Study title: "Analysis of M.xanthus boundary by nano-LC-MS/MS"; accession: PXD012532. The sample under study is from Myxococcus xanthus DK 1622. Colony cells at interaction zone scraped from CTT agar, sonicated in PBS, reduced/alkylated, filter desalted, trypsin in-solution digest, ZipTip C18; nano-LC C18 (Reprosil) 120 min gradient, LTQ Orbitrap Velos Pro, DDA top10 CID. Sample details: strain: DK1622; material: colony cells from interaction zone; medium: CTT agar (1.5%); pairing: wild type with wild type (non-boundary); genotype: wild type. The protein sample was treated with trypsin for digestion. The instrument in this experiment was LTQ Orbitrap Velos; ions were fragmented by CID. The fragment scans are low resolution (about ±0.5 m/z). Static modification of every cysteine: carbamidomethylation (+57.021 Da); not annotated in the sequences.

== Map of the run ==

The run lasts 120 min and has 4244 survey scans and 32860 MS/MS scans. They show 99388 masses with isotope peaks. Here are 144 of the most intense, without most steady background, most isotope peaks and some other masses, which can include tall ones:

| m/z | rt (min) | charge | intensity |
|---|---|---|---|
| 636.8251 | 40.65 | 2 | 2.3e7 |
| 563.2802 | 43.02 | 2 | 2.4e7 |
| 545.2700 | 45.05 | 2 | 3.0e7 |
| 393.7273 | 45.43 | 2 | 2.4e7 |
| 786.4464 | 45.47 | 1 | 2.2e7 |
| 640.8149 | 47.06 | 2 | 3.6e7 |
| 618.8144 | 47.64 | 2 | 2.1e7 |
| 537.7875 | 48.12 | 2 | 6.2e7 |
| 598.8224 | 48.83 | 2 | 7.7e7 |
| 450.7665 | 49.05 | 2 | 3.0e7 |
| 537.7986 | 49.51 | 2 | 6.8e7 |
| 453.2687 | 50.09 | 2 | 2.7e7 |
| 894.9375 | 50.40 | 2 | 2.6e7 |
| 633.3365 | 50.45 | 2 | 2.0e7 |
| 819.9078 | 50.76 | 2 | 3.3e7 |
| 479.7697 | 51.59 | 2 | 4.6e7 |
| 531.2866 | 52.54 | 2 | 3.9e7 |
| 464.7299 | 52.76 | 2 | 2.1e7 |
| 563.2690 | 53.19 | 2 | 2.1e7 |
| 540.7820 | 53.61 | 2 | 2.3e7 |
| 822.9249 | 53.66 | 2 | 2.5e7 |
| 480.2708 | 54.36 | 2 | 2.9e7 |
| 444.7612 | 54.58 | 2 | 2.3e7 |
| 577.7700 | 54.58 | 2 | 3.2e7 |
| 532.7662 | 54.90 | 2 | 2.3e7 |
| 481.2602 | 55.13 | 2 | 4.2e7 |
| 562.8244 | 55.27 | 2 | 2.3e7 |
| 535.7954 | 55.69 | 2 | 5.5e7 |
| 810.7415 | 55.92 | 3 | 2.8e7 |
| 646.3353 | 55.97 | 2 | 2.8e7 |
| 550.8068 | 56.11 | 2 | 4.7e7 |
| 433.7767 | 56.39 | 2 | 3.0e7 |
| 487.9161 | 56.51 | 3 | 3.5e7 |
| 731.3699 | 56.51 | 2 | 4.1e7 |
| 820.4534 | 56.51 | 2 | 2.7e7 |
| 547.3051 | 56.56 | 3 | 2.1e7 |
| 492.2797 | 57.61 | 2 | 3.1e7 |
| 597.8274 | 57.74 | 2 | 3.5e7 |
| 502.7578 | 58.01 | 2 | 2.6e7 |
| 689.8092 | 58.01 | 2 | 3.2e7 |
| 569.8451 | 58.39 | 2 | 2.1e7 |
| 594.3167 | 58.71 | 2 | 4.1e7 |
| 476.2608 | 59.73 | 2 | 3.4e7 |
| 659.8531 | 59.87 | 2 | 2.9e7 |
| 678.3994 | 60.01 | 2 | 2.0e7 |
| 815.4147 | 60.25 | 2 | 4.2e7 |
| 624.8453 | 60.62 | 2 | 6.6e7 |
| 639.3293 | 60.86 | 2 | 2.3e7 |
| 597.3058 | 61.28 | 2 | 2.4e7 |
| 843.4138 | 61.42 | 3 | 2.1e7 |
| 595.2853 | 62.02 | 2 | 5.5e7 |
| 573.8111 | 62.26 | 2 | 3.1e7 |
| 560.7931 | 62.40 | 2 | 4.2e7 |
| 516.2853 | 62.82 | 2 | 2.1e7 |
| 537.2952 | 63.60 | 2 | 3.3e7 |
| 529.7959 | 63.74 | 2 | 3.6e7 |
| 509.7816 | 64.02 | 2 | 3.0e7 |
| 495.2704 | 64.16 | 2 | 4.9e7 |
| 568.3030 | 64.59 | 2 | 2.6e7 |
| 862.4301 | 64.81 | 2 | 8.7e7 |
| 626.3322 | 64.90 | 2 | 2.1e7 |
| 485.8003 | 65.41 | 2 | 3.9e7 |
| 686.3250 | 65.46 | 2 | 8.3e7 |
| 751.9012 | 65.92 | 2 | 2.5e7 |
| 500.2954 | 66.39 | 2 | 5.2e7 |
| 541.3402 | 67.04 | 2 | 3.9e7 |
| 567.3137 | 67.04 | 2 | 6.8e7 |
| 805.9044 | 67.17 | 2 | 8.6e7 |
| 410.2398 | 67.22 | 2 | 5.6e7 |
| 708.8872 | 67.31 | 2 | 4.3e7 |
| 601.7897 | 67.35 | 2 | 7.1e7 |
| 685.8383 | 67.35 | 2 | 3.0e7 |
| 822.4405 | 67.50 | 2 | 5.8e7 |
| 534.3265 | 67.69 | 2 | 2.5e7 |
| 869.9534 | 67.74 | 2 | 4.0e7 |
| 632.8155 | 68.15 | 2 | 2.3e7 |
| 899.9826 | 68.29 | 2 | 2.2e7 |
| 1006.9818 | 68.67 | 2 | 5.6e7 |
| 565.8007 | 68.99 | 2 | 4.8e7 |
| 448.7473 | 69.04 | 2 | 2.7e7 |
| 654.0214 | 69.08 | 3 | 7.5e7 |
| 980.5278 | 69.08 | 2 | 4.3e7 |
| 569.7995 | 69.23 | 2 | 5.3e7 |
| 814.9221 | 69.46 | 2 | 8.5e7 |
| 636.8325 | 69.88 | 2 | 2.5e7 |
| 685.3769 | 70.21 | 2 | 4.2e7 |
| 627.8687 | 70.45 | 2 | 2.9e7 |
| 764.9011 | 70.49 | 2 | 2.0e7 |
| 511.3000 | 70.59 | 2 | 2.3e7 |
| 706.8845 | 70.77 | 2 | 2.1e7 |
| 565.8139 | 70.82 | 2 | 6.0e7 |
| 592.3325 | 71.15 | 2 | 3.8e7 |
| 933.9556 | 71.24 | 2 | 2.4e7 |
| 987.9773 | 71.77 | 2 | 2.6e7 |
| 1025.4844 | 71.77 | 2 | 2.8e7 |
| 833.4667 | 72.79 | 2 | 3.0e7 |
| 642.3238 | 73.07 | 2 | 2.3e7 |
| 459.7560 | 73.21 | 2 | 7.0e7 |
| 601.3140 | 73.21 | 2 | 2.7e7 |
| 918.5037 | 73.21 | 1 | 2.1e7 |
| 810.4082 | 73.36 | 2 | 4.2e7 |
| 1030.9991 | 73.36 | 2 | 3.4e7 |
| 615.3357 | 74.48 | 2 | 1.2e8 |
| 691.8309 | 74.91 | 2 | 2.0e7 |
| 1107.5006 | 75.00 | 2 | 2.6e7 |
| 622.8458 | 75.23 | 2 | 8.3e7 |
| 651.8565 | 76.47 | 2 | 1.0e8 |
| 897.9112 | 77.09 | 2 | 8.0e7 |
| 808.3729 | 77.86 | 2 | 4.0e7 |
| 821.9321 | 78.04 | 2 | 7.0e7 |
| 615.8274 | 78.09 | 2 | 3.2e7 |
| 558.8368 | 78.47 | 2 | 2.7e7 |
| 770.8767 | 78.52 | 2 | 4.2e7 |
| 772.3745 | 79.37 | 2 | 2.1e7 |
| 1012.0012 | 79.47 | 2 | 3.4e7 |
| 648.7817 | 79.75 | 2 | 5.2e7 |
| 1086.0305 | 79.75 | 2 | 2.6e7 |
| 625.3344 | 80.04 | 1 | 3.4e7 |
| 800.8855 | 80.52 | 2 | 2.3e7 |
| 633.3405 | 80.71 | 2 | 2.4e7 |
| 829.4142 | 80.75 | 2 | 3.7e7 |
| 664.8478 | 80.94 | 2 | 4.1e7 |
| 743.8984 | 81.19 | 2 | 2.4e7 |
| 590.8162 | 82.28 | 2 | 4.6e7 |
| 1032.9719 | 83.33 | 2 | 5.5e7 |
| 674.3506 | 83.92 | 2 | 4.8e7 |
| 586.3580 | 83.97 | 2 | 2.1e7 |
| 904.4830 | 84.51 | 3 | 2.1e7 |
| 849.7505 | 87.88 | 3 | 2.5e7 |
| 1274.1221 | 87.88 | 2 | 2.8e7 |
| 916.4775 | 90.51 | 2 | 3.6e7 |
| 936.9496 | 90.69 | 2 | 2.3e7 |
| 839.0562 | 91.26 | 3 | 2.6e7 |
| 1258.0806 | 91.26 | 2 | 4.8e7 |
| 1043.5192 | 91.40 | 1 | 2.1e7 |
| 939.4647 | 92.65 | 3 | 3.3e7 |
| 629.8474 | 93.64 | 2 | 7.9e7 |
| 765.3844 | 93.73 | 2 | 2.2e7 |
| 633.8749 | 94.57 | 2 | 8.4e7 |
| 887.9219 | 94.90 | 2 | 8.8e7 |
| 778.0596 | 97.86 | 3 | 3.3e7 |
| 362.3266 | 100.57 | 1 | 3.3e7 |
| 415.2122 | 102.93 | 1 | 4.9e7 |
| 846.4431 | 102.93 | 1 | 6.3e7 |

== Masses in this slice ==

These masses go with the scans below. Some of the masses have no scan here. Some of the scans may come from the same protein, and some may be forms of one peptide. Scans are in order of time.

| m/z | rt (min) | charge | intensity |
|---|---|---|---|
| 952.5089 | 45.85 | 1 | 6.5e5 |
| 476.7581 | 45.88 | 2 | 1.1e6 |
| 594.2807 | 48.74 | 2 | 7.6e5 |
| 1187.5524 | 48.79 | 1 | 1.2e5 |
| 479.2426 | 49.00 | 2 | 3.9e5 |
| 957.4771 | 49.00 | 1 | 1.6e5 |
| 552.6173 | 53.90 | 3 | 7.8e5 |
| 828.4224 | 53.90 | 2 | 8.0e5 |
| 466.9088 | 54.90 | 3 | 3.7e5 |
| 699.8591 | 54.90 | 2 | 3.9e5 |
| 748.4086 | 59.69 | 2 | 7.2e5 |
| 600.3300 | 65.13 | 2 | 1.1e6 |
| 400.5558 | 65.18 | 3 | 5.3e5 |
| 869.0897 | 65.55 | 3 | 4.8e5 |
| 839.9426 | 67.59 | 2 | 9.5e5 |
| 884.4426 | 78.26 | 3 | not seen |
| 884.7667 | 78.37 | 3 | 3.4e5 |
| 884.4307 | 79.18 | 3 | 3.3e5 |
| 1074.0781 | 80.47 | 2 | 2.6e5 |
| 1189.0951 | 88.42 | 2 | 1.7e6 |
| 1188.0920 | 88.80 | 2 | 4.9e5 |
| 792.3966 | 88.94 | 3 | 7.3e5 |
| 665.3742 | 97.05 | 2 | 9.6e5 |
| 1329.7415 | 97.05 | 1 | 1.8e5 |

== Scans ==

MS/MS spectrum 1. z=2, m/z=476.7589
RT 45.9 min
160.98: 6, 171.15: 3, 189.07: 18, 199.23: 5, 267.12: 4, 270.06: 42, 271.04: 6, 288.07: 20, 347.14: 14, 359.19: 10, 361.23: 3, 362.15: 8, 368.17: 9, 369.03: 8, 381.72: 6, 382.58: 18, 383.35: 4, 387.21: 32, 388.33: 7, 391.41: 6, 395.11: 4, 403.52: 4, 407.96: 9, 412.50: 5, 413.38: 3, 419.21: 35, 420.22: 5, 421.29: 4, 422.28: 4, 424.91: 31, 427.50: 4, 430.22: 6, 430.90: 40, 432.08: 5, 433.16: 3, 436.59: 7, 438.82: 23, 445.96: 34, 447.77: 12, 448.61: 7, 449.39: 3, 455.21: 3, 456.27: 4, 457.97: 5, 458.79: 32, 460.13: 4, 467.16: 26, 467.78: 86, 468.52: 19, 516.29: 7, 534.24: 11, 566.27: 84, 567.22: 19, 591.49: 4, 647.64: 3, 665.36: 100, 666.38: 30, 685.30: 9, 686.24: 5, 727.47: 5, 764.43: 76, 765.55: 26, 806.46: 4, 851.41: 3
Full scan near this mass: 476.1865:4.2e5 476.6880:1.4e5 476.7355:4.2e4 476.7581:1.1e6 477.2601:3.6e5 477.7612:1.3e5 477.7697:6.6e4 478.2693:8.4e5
Labelled peaks: 362.15 y4, 419.21 y5 +G, 566.27 y6 +F, 665.36 y7 +V, 764.43 y8 +V, 382.58 y8^2, 851.41 y9 +S, 189.07 b2 +TS, 288.07 b3 +V, 387.21 b4 +V, 534.24 b5 +F, 806.46 b9, 171.15 b2-H2O, 270.06 b3-H2O, 516.29 b5-H2O, 160.98 a2, 359.19 a4, 467.78 precursor-H2O^2, 468.52 precursor-NH3^2, 388.33 b4 13C, 420.22 y5 13C, 567.22 y6 13C, 666.38 y7 13C, 765.55 y8 13C
First choice: TSVVFGSGAK (prob. 0.99)

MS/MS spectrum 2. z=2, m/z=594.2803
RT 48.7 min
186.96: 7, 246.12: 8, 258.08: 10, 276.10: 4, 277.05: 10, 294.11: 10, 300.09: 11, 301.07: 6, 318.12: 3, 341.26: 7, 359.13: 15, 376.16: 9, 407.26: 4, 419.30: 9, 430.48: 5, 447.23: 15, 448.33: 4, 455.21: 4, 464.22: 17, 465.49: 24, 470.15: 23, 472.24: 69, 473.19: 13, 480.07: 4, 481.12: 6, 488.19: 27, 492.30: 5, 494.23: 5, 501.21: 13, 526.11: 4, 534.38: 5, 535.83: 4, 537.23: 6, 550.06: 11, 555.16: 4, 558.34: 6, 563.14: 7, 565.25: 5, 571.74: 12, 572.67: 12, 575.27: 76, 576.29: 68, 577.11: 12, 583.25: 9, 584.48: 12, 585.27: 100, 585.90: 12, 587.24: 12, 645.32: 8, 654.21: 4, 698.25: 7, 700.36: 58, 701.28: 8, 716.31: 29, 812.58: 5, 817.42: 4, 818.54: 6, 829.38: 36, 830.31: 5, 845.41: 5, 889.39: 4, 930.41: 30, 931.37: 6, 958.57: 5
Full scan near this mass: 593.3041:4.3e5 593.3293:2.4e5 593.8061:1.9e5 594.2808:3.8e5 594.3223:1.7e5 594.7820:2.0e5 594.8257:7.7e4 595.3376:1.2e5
Labelled peaks: 246.12 y2 +AR, 472.24 y4 +PE, 587.24 y5 +D, 294.11 y5^2, 700.36 y6 +I, 829.38 y7 +E, 930.41 y8 +T, 501.21 y9^2 +A, 186.96 b2 +DA, 258.08 b3 +A, 359.13 b4 +T, 488.19 b5 +E, 716.31 b7 +ID, 455.21 y4-NH3, 341.26 b4-H2O, 470.15 b5-H2O, 583.25 b6-H2O, 698.25 b7-H2O, 585.27 precursor-H2O^2, 473.19 y4 13C, 701.28 y6 13C, 830.31 y7 13C, 931.37 y8 13C
First choice: DAATEIDPEAR (prob. 0.99)

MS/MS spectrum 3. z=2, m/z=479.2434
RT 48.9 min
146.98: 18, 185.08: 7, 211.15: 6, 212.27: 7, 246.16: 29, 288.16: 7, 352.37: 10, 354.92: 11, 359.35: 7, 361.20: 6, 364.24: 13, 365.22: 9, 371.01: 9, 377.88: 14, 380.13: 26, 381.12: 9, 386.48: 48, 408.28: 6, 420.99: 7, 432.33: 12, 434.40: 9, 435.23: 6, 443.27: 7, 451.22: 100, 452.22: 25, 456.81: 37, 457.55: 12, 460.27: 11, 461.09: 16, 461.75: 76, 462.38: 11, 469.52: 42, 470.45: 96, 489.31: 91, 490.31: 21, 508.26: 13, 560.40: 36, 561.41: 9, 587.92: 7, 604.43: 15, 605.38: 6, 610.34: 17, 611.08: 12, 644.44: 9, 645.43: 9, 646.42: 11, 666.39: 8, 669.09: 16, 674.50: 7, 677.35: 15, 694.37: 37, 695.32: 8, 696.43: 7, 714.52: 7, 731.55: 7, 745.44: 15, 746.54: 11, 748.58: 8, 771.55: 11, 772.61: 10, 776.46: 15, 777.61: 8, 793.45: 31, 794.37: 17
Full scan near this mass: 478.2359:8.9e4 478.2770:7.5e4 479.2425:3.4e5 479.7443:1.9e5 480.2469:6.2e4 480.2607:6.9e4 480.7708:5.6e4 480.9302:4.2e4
Labelled peaks: 146.98 y1 +K, 246.16 y2 +V, 432.33 y3 +W, 489.31 y4 +G, 560.40 y5 +A, 674.50 y6 +N, 771.55 y7 +P, 386.48 y7^2, 380.13 b4-H2O, 451.22 b5-H2O, 508.26 b6-H2O, 694.37 b7-H2O, 793.45 b8-H2O, 470.45 precursor-H2O^2, 490.31 y4 13C, 561.41 y5 13C
First choice: EGPNAGWVK (prob. 0.99)

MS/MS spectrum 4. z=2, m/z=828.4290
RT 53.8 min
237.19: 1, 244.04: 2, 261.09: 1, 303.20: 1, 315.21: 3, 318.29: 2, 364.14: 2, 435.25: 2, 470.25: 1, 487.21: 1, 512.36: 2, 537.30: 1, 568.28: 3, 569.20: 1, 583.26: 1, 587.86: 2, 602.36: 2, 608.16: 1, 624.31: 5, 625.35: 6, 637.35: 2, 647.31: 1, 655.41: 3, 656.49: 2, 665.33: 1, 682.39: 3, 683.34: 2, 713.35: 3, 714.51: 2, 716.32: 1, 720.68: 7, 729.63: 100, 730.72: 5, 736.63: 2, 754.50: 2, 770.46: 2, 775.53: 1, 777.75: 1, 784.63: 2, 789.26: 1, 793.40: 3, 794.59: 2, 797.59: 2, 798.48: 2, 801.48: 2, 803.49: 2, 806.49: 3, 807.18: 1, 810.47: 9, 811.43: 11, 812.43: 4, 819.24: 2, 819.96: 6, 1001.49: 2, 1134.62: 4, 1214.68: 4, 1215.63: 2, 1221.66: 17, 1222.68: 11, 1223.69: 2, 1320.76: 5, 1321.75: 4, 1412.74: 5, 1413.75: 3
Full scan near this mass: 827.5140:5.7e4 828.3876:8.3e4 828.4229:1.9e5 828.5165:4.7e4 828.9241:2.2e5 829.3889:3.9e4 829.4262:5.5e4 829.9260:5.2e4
Labelled peaks: 315.21 y3 +APK, 655.41 y6 +VQL, 1134.62 y10, 1221.66 y11 +S, 1320.76 y12 +V, 729.63 y13^2 +H, 1001.49 b9, 1412.74 b13, 602.36 y11-H2O^2, 656.49 y6 13C, 1222.68 y11 13C, 1321.75 y12 13C, 1413.75 b13 13C
First choice: TPHVSSNYDVQLAPK (prob. 0.99)

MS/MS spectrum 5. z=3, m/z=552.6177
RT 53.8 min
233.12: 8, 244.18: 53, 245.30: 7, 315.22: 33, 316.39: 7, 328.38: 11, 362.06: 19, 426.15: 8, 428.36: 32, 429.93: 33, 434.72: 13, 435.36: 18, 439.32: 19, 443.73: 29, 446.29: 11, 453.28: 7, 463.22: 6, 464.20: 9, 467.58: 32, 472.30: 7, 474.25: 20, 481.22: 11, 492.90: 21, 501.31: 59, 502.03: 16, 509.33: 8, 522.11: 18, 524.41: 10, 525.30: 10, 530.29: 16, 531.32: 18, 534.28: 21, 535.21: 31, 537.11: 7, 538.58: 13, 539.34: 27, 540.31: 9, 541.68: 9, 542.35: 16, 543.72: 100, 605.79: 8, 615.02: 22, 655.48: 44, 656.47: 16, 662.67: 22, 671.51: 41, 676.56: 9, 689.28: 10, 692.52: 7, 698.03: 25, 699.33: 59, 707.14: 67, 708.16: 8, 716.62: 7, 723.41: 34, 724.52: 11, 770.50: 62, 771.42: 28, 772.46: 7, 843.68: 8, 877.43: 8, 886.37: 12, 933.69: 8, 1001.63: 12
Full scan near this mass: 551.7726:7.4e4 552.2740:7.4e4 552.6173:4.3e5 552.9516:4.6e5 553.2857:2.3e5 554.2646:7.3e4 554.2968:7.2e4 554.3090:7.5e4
Same neutral mass as scan 4, in a different charge state and at about the same time. Shared peaks include that scan's b9, y3 and y6.
Labelled peaks: 244.18 y2 +PK, 315.22 y3 +A, 428.36 y4 +L, 655.48 y6 +VQ, 328.38 y6^2, 770.50 y7 +D, 933.69 y8 +Y, 467.58 y8^2, 524.41 y9^2 +N, 723.41 b7, 886.37 b8 +Y, 443.73 b8^2, 1001.63 b9 +D, 501.31 b9^2, 615.02 b11^2 +VQ, 671.51 b12^2 +L, 707.14 b13^2 +A, 539.34 y5-NH3, 434.72 b8-H2O^2, 605.79 b11-H2O^2, 698.03 b13-H2O^2, 540.31 y5-NH3 13C, 656.47 y6 13C, 724.52 b7 13C, 771.42 y7 13C
First choice: TPHVSSNYDVQLAPK (prob. 0.99)

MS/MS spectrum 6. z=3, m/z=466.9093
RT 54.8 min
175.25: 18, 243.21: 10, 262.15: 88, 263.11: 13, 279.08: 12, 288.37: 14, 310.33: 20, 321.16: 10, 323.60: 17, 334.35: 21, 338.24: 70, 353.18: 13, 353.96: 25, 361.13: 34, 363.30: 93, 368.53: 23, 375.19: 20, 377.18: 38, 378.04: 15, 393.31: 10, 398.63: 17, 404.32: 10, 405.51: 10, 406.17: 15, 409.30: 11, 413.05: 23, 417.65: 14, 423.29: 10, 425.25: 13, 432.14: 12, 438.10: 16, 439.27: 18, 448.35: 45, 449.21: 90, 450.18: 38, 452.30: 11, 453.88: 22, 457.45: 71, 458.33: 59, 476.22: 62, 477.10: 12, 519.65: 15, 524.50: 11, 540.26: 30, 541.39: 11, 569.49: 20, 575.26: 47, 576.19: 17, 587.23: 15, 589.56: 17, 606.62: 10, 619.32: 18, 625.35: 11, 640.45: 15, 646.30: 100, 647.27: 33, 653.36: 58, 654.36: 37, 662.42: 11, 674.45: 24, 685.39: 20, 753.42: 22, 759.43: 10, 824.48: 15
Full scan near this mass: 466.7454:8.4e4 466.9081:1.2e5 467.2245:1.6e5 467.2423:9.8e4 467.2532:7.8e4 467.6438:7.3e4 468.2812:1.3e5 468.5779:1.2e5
Labelled peaks: 361.13 y3 +GER, 476.22 y4 +D, 575.26 y5 +V, 646.30 y6 +A, 323.60 y6^2, 759.43 y7 +I, 753.42 b6, 377.18 b6^2, 824.48 b7 +A, 413.05 b7^2 or b3, 477.10 y4 13C, 576.19 y5 13C, 647.27 y6 13C
First choice: FQHNLIAVDGER (prob. 0.99)

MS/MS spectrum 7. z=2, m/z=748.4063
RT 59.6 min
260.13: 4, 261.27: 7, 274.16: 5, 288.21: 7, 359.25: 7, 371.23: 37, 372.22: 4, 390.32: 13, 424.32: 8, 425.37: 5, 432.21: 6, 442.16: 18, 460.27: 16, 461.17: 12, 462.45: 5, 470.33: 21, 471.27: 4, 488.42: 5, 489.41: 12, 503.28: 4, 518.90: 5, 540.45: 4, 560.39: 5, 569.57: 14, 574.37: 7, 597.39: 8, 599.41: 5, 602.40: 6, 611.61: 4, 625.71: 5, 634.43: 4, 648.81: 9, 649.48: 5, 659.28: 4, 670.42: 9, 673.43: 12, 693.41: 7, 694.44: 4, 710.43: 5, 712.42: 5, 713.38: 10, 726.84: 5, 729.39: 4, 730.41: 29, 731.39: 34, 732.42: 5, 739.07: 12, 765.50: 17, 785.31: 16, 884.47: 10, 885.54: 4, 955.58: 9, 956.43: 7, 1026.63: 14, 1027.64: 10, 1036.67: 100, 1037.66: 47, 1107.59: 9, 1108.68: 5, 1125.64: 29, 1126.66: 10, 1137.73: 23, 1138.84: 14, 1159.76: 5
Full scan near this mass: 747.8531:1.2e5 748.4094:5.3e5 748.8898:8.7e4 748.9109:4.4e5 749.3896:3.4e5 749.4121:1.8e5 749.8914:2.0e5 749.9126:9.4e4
Labelled peaks: 274.16 y2 +VR, 371.23 y3 +P, 470.33 y4 +V, 765.50 y7 +PVV, 1036.67 y10 +PSS, 518.90 y10^2, 1137.73 y11 +T, 260.13 b3 +GDS, 359.25 b4 +V, 460.27 b5 +T, 731.39 b8 +PSS, 1026.63 b11 +PVV, 1125.64 b12 +V, 442.16 b5-H2O, 713.38 b8-H2O, 1107.59 b12-H2O, 432.21 a5, 569.57 y5 or y11^2, 372.22 y3 13C, 471.27 y4 13C, 732.42 b8 13C, 1027.64 b11 13C, 1037.66 y10 13C, 1108.68 b12-H2O 13C, 1126.66 b12 13C, 1138.84 y11 13C
First choice: GDSVTPSSPVVVPVR (prob. 0.99)

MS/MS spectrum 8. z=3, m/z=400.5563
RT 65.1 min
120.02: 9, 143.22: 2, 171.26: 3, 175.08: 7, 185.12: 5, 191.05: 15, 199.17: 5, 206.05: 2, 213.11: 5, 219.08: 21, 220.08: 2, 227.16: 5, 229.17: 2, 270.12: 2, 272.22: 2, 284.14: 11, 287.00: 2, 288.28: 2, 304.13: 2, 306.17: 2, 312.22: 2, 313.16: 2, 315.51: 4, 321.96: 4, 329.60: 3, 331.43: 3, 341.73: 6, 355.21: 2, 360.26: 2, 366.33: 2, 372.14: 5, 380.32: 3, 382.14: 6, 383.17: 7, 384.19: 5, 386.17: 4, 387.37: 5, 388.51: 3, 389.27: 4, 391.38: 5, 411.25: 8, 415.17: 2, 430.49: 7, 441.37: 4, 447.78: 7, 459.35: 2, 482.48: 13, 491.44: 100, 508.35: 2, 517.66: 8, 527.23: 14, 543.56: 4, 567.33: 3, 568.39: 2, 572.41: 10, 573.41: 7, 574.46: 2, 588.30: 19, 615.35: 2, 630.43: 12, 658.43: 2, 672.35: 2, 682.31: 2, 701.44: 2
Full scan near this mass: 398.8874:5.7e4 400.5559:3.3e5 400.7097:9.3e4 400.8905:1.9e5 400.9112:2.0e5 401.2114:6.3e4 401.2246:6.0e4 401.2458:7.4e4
Labelled peaks: 175.08 y1 +R, 312.22 y2 +H, 411.25 y3 +V, 567.33 y5 +GV, 284.14 y5^2, 341.73 y6^2 +D, 447.78 y8^2 +VL, 491.44 y9^2 +S, 527.23 y10^2 +A, 219.08 b2 +FA, 306.17 b3 +S, 482.48 y9-H2O^2, 191.05 a2, 120.02 imm F
First choice: FASVLDGVVHR (prob. 0.99)

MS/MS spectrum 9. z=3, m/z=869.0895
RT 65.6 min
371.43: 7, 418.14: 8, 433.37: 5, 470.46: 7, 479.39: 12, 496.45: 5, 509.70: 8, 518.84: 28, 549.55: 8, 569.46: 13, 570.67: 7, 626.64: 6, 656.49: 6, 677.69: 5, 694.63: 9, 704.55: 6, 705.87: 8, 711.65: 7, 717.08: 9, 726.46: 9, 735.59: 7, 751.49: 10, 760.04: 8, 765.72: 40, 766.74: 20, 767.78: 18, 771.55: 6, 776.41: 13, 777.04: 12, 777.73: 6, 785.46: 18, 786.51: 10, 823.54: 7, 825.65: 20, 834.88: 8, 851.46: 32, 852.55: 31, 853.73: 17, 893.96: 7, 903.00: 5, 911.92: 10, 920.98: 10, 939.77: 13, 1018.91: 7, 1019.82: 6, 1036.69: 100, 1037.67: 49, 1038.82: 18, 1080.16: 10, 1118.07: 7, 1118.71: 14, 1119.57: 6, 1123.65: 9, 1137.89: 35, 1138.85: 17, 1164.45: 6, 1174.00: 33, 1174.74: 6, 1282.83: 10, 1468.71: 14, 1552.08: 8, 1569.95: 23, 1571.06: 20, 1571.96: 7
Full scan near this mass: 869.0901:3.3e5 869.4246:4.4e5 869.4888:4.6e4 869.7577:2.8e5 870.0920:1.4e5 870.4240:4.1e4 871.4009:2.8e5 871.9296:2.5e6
Against scan 7, this peptide measures about 1109.45 Da heavier. The peaks in common include scan 7's y3, y4, y7, y10 and y11. Shifted by that mass: scan 7's b4 to 1468.71 (b13 here), b5 to 1569.95 (b14 here).
Labelled peaks: 371.43 y3 +PVR, 470.46 y4 +V, 569.46 y5 +V, 765.72 y7 +PV, 939.77 y9 +SS, 1036.69 y10 +P, 1137.89 y11 +T, 1174.00 y22^2, 1282.83 b11, 1468.71 b13 +SV, 1569.95 b14 +T, 785.46 b14^2, 920.98 b17^2 +PSS, 1118.07 b21^2, 776.41 b14-H2O^2, 911.92 b17-H2O^2, 766.74 y7 13C, 1037.67 y10 13C, 1138.85 y11 13C, 1571.06 b14 13C
First choice: MQTSEDFDRGDSVTPSSPVVVPVR (prob. 0.90)

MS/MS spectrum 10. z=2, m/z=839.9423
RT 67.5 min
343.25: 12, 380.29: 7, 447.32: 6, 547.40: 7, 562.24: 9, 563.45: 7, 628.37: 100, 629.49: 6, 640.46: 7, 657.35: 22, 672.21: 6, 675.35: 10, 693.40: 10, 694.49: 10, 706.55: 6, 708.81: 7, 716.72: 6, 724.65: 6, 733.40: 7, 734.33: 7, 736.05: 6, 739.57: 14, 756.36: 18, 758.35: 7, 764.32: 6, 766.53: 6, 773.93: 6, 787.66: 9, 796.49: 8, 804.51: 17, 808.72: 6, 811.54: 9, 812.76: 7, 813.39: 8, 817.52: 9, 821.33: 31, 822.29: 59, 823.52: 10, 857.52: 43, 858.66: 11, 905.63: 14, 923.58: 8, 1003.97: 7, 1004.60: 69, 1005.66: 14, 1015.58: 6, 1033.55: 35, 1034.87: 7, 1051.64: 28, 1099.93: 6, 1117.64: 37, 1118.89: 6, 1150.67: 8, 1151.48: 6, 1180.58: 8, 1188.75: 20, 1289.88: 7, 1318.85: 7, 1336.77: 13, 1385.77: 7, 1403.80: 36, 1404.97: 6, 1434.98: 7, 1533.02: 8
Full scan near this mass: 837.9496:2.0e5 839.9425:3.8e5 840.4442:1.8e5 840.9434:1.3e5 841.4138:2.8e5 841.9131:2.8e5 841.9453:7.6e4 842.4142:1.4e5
Labelled peaks: 343.25 y3 +PVK, 628.37 y6 +PST, 756.36 y7 +Q, 857.52 y8 +T, 1004.60 y9 +F, 1117.64 y10 +L, 1188.75 y11 +A, 1403.80 y14 +GGT, 766.53 y15^2 +Q, 562.24 b6, 675.35 b7 +L, 822.29 b8 +F, 923.58 b9 +T, 1051.64 b10 +Q, 1336.77 b13 +PST, 1385.77 y14-H2O, 693.40 y14-H2O^2, 657.35 b7-H2O, 804.51 b8-H2O, 1033.55 b10-H2O, 629.49 y6 13C, 858.66 y8 13C, 1005.66 y9 13C, 1404.97 y14 13C
First choice: FQGGTALFTQPSTPVK (prob. 0.99)

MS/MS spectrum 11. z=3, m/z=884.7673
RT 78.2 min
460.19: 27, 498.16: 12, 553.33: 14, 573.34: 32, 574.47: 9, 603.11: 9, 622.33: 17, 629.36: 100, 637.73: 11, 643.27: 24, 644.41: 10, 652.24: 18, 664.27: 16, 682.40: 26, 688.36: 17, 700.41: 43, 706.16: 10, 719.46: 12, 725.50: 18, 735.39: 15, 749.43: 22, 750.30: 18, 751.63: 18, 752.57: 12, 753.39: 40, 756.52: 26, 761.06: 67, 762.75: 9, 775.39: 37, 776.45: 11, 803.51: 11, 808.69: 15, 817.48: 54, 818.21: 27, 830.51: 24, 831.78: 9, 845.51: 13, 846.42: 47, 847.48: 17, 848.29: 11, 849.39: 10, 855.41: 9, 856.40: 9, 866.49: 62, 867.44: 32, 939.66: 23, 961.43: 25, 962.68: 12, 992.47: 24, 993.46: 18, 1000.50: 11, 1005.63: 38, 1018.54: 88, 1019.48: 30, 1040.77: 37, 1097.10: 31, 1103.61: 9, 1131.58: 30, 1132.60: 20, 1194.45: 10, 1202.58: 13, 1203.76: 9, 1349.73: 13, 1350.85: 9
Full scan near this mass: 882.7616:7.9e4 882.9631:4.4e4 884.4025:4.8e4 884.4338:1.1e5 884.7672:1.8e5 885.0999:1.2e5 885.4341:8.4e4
Labelled peaks: 460.19 y4, 573.34 y5 +L, 688.36 y6 +D, 775.39 y7 +S, 846.42 y8 +A, 961.43 y9 +D, 1018.54 y10 +G, 1131.58 y11 +L, 1202.58 y12 +A, 1349.73 y13 +F, 1005.63 y19^2, 1194.45 y22^2 +LQH, 643.27 b5, 855.41 b7 +PD, 992.47 b8 +H, 652.24 b11^2 +PN(deam)V, 818.21 b14^2 +FAL, 939.66 b17^2 +GDA, 1040.77 b19^2 +SD, 1097.10 b20^2 +L, 1000.50 y10-H2O, 603.11 b16^3 or b10^2, 574.47 y5 13C, 644.41 b5 13C, 776.45 y7 13C, 847.48 y8 13C, 993.46 b8 13C, 1019.48 y10 13C, 1132.60 y11 13C, 1203.76 y12 13C, 1350.85 y13 13C
First choice: YTLQHPDHPN(deam)VFALGDASDLPTSR (prob. 0.65); else YTLQ(deam)HPDHPNVFALGDASDLPTSR (prob. 0.05); else YTLQHPDHPNVFALGDASDLPTSR at M+1 (prob. 0.05)

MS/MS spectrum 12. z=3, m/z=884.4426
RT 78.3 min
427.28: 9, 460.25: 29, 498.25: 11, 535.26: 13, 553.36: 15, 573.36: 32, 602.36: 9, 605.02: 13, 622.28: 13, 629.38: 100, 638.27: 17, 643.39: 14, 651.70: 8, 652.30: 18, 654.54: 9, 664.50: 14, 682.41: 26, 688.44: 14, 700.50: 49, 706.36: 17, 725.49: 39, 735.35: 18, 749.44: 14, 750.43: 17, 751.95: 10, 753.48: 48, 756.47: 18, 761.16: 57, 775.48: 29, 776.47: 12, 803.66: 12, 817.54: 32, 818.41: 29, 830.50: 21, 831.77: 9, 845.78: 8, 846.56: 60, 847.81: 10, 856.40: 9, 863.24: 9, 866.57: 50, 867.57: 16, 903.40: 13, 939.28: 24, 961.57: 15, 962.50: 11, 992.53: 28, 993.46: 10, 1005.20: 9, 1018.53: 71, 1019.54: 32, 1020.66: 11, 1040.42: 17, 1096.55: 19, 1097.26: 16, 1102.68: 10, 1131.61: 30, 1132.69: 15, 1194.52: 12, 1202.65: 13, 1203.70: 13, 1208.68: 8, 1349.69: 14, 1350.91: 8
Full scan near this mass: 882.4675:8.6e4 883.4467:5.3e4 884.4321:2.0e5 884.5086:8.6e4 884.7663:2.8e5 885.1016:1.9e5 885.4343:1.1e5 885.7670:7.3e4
Labelled peaks: 460.25 y4, 573.36 y5 +L, 688.44 y6 +D, 775.48 y7 +S, 846.56 y8 +A, 961.57 y9 +D, 1018.53 y10 +G, 1131.61 y11 +L, 1202.65 y12 +A, 1349.69 y13 +F, 830.50 y16^2 +PNV, 1005.20 y19^2 +PDH, 643.39 b5, 992.53 b8 +PDH, 1203.70 b10 +PN, 651.70 b11^2 +V, 761.16 b13^2 +FA, 817.54 b14^2 +L, 903.40 b16^2 +GD, 939.28 b17^2 +A, 1096.55 b20^2 +SDL, 751.95 b13-H2O^2, 776.47 y7 13C, 962.50 y9 13C, 993.46 b8 13C, 1019.54 y10 13C, 1132.69 y11 13C
First choice: YTLQHPDHPNVFALGDASDLPTSR (prob. 0.90)

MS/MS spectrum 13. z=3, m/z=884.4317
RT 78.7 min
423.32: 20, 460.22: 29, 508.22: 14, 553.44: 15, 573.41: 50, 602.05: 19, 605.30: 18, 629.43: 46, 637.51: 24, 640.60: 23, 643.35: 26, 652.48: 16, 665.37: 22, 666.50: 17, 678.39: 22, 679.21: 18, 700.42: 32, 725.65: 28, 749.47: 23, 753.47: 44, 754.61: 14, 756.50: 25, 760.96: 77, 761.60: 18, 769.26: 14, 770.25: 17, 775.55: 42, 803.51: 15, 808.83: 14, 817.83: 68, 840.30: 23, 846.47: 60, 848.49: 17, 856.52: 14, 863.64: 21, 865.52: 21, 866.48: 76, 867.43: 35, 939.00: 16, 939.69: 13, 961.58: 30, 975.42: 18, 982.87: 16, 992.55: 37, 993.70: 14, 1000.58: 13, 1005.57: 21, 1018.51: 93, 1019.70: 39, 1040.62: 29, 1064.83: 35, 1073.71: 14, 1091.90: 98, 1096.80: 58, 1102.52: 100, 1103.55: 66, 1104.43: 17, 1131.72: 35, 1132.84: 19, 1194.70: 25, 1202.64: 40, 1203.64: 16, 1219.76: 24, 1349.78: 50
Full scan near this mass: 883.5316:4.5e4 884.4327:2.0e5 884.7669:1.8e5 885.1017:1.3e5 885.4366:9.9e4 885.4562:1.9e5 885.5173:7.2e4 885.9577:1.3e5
Same precursor as scan 12 and at about the same time. The peaks in common include scan 12's y5, y7, y8, y9, y10, y11, y12 and y13.
Labelled peaks: 460.22 y4, 573.41 y5 +L, 775.55 y7 +SD, 846.47 y8 +A, 961.58 y9 +D, 1018.51 y10 +G, 1131.72 y11 +L, 1202.64 y12 +A, 602.05 y12^2, 1349.78 y13 +F, 1073.71 y20^2, 643.35 b5, 992.55 b8 +PDH, 760.96 b13^2, 817.83 b14^2 +L, 939.00 b17^2 +GDA, 982.87 b18^2 +S, 1096.80 b20^2 +DL, 1000.58 y10-H2O, 993.70 b8 13C, 1019.70 y10 13C, 1132.84 y11 13C
First choice: YTLQHPDHPNVFALGDASDLPTSR (prob. 0.99)

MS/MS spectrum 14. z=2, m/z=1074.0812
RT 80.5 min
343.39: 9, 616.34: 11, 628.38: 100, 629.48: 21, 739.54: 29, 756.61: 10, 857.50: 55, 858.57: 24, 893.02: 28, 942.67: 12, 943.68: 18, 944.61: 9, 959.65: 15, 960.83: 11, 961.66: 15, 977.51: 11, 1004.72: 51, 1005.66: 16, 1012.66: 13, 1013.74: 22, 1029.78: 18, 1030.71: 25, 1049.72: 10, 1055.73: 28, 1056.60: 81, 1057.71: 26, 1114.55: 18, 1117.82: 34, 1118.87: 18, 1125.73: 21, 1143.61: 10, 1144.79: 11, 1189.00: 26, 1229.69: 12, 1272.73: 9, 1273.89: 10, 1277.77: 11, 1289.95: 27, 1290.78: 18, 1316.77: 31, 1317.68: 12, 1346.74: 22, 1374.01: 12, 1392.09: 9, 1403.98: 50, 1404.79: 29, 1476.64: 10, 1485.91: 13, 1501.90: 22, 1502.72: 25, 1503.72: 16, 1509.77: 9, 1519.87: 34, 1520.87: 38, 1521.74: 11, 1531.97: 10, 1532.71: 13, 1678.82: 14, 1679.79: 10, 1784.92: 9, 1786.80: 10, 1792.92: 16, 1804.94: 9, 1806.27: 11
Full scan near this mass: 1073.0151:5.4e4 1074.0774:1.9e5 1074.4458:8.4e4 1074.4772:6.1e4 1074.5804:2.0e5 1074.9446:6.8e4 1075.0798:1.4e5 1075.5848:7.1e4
Relative to scan 10, the neutral mass is about 468.28 Da heavier. Shared peaks include scan 10's y3, y6, y7, y8, y9, y10, y11 and y14. Moved by the same mass: scan 10's b6 to 1030.71 (b10 here), b7 to 1143.61 (b11 here), b9 to 1392.09 (b13 here), b10 to 1519.87 (b14 here), b13 to 1804.94 (b17 here).
Labelled peaks: 343.39 y3 +PVK, 628.38 y6 +PST, 756.61 y7 +Q, 857.50 y8 +T, 1004.72 y9 +F, 1117.82 y10 +L, 1189.00 y11 +A, 1289.95 y12 +T, 1346.74 y13 +G, 1403.98 y14 +G, 1531.97 y15 +Q, 1678.82 y16 +F, 1792.92 y17 +N, 616.34 b5, 959.65 b9, 1030.71 b10 +A, 1143.61 b11 +L, 1392.09 b13 +FT, 1519.87 b14 +Q, 1804.94 b17 +PST, 739.54 y7-NH3, 942.67 b9-NH3, 1012.66 b10-H2O, 1013.74 b10-NH3, 1125.73 b11-H2O, 1273.89 b12-NH3, 1374.01 b13-H2O, 1501.90 b14-H2O, 1272.73 b12-H2O or y12-NH3, 629.48 y6 13C, 960.83 b9 13C, 1005.66 y9 13C, 1118.87 y10 13C, 1404.79 y14 13C, 1520.87 b14 13C, 1679.79 y16 13C
First choice: LLQNFQGGTALFTQPSTPVK (prob. 0.99)

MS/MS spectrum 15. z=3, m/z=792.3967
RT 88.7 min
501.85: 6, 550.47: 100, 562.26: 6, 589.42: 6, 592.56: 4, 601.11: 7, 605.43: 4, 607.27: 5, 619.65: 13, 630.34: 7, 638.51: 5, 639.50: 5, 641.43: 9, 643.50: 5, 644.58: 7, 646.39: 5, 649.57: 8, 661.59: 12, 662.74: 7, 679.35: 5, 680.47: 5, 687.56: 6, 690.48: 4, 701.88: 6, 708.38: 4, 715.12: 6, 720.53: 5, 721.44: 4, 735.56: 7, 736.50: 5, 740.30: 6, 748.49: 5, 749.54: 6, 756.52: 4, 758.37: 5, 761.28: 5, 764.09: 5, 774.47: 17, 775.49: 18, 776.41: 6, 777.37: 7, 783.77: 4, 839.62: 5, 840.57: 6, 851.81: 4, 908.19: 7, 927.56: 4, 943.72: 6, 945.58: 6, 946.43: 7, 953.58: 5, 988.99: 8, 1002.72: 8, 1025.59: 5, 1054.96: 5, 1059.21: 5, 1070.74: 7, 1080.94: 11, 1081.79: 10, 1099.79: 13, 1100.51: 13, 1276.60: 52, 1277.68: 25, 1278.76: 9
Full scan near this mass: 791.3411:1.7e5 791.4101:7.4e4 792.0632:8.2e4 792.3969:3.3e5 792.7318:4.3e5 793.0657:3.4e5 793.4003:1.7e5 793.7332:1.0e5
Labelled peaks: 619.65 y5, 690.48 y6 +A, 1002.72 y9 +PQS, 1099.79 y10 +P, 550.47 y10^2, 601.11 y11^2 +T, 1080.94 y19^2, 1276.60 b11, 687.56 b12^2 +P, 641.43 y12-H2O^2, 775.49 y14-H2O^2, 649.57 a6, 1277.68 b11 13C
First choice: ITLAYDMMHVTPPQSAPDFIK (prob. 0.99)

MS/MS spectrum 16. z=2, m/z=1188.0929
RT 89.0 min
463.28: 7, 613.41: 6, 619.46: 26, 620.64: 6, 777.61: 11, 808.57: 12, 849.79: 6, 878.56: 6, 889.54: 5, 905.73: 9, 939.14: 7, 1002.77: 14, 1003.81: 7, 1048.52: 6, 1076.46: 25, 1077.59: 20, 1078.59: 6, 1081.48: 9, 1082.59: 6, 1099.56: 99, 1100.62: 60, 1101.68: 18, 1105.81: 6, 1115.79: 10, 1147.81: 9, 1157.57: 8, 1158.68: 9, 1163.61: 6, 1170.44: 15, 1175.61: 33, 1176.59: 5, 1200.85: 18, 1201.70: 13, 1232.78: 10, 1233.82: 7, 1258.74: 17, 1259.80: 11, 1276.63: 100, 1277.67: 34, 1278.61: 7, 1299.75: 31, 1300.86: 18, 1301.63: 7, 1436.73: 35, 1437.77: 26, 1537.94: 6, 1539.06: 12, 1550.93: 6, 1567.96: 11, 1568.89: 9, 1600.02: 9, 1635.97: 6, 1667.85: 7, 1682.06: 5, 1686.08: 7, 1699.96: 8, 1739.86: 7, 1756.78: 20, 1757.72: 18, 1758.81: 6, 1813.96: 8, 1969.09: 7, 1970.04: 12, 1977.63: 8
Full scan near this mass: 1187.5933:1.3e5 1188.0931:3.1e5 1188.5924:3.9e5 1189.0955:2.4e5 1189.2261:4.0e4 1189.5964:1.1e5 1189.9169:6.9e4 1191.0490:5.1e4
Same neutral mass as scan 15, in a different charge state and at about the same time. Shared peaks include that scan's b11, y5, y9 and y10.
Labelled peaks: 619.46 y5, 777.61 y7 +SA, 905.73 y8 +Q, 1002.77 y9 +P, 1099.56 y10 +P, 1200.85 y11 +T, 1299.75 y12 +V, 1436.73 y13 +H, 1567.96 y14 +M, 1813.96 y16 +DM, 808.57 b7, 1076.46 b9 +MH, 1175.61 b10 +V, 1276.63 b11 +T, 1686.08 b15, 1756.78 b16 +A, 1969.09 b18 +PD, 1550.93 y14-NH3, 1157.57 b10-H2O, 1258.74 b11-H2O, 1667.85 b15-H2O, 1739.86 b16-NH3, 1048.52 a9, 1081.48 y19^2 or y10-H2O, 620.64 y5 13C, 1003.81 y9 13C, 1077.59 b9 13C, 1100.62 y10 13C, 1176.59 b10 13C, 1201.70 y11 13C, 1259.80 b11-H2O 13C, 1277.67 b11 13C, 1300.86 y12 13C, 1437.77 y13 13C, 1568.89 y14 13C, 1757.72 b16 13C
First choice: ITLAYDMMHVTPPQSAPDFIK (prob. 0.99)

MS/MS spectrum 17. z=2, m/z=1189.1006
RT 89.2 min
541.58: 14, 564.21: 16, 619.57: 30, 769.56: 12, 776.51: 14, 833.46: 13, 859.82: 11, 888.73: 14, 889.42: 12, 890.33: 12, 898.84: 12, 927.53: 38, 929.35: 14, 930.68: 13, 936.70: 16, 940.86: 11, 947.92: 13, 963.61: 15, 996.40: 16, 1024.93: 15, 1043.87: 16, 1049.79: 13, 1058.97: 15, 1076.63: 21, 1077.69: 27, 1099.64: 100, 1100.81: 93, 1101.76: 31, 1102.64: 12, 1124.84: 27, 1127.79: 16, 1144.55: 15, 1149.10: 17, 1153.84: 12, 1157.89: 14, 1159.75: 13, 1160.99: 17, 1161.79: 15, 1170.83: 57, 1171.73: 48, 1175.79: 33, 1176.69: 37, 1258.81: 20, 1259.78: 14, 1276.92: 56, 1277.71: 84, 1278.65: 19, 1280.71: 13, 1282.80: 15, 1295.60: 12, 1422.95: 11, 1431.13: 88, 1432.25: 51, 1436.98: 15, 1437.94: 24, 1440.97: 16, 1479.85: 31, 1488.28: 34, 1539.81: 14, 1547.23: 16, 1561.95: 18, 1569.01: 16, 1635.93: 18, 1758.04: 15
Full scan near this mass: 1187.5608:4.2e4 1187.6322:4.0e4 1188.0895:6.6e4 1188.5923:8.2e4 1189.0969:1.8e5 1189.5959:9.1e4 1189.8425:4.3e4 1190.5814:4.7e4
Labelled peaks: 619.57 y5, 1100.81 y10, 1437.94 y13 +HVT, 1569.01 y14 +M, 1076.63 b9, 1175.79 b10 +V, 1276.92 b11 +T, 1758.04 b16, 888.73 y8-H2O, 1258.81 b11-H2O, 1101.76 y10 13C, 1259.78 b11-H2O 13C
First choice: ITLAYDMMHVTPPQ(deam)SAPDFIK at M+1 (prob. 0.20); else ITLAYDMMHVTPPQSAPDFIK at M+2 (prob. 0.05)

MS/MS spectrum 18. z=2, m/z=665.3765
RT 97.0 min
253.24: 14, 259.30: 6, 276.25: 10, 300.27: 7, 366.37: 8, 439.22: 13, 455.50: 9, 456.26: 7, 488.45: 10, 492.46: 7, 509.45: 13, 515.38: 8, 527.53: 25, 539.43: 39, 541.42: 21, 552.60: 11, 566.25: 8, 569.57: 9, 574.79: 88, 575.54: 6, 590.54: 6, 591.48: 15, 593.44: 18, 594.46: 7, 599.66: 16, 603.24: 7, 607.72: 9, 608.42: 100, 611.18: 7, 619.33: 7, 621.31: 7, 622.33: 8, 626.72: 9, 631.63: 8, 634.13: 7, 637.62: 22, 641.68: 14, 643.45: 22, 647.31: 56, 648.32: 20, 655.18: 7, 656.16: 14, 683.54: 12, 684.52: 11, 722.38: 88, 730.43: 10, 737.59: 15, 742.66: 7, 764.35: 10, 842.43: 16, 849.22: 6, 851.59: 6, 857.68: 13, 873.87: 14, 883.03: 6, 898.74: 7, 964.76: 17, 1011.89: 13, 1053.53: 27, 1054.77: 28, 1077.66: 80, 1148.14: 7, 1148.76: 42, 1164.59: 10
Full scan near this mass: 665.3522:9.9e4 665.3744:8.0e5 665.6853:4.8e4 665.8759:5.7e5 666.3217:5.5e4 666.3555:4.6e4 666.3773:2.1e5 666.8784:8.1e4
Labelled peaks: 253.24 y2 +AY, 366.37 y3 +L, 593.44 y5 +NL, 722.38 y6 +E, 509.45 b5, 608.42 b6 +V, 737.59 b7 +E, 851.59 b8 +N, 964.76 b9 +L, 1077.66 b10 +L, 1148.76 b11 +A, 575.54 y5-H2O, 492.46 b5-NH3, 590.54 b6-H2O, 591.48 b6-NH3, 594.46 y5 13C
First choice: QAPVLVENLLAY (prob. 0.99)

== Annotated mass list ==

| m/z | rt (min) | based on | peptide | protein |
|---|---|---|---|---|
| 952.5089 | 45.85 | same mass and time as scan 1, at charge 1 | TSVVFGSGAK | FAD/NAD(P)-binding domain-containing protein (Q1DFV9) |
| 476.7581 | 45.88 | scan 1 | TSVVFGSGAK | FAD/NAD(P)-binding domain-containing protein (Q1DFV9) |
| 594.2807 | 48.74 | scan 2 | DAATEIDPEAR | FAD/NAD(P)-binding domain-containing protein (Q1DFV9) |
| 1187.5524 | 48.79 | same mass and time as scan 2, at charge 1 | DAATEIDPEAR | FAD/NAD(P)-binding domain-containing protein (Q1DFV9) |
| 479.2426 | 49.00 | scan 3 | EGPNAGWVK | FAD/NAD(P)-binding domain-containing protein (Q1DFV9) |
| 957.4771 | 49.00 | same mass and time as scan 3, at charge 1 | EGPNAGWVK | FAD/NAD(P)-binding domain-containing protein (Q1DFV9) |
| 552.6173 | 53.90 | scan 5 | TPHVSSNYDVQLAPK | FAD/NAD(P)-binding domain-containing protein (Q1DFV9) |
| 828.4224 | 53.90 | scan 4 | TPHVSSNYDVQLAPK | FAD/NAD(P)-binding domain-containing protein (Q1DFV9) |
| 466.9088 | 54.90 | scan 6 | FQHNLIAVDGER | FAD/NAD(P)-binding domain-containing protein (Q1DFV9) |
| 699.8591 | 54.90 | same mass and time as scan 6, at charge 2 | FQHNLIAVDGER | FAD/NAD(P)-binding domain-containing protein (Q1DFV9) |
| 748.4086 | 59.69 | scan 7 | GDSVTPSSPVVVPVR | FAD/NAD(P)-binding domain-containing protein (Q1DFV9) |
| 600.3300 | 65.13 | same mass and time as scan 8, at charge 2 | FASVLDGVVHR | FAD/NAD(P)-binding domain-containing protein (Q1DFV9) |
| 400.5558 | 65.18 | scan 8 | FASVLDGVVHR | FAD/NAD(P)-binding domain-containing protein (Q1DFV9) |
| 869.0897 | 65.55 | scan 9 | MQTSEDFDRGDSVTPSSPVVVPVR | FAD/NAD(P)-binding domain-containing protein (Q1DFV9) |
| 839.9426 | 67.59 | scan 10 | FQGGTALFTQPSTPVK | FAD/NAD(P)-binding domain-containing protein (Q1DFV9) |
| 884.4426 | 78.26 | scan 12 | YTLQHPDHPNVFALGDASDLPTSR | FAD/NAD(P)-binding domain-containing protein (Q1DFV9) |
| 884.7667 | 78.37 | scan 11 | YTLQHPDHPN(deam)VFALGDASDLPTSR (uncertain) | FAD/NAD(P)-binding domain-containing protein (Q1DFV9), if the peptide is right |
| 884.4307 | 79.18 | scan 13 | YTLQHPDHPNVFALGDASDLPTSR | FAD/NAD(P)-binding domain-containing protein (Q1DFV9) |
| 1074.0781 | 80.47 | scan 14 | LLQNFQGGTALFTQPSTPVK | FAD/NAD(P)-binding domain-containing protein (Q1DFV9) |
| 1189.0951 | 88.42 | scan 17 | ITLAYDMMHVTPPQ(deam)SAPDFIK at M+1 (only a guess) | FAD/NAD(P)-binding domain-containing protein (Q1DFV9), if the peptide is right |
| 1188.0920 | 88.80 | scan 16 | ITLAYDMMHVTPPQSAPDFIK | FAD/NAD(P)-binding domain-containing protein (Q1DFV9) |
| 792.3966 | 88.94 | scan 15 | ITLAYDMMHVTPPQSAPDFIK | FAD/NAD(P)-binding domain-containing protein (Q1DFV9) |
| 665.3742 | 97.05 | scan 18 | QAPVLVENLLAY | FAD/NAD(P)-binding domain-containing protein (Q1DFV9) |
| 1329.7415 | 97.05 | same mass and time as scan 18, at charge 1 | QAPVLVENLLAY | FAD/NAD(P)-binding domain-containing protein (Q1DFV9) |

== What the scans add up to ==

- Scans 1, 2, 3, 4, 5, 6, 7, 8, 9, 10, 12, 13, 14, 15, 16 and 18: 13 peptides of FAD/NAD(P)-binding domain-containing protein (MXAN_0181, Q1DFV9). These scans cover residues 21-44, 118-128, 165-179, 183-202, 227-236, 244-254, 261-272, 288-308, 316-324, 328-351 and 359-370 of its 443 residues. Scans 11 and 17 may belong here too.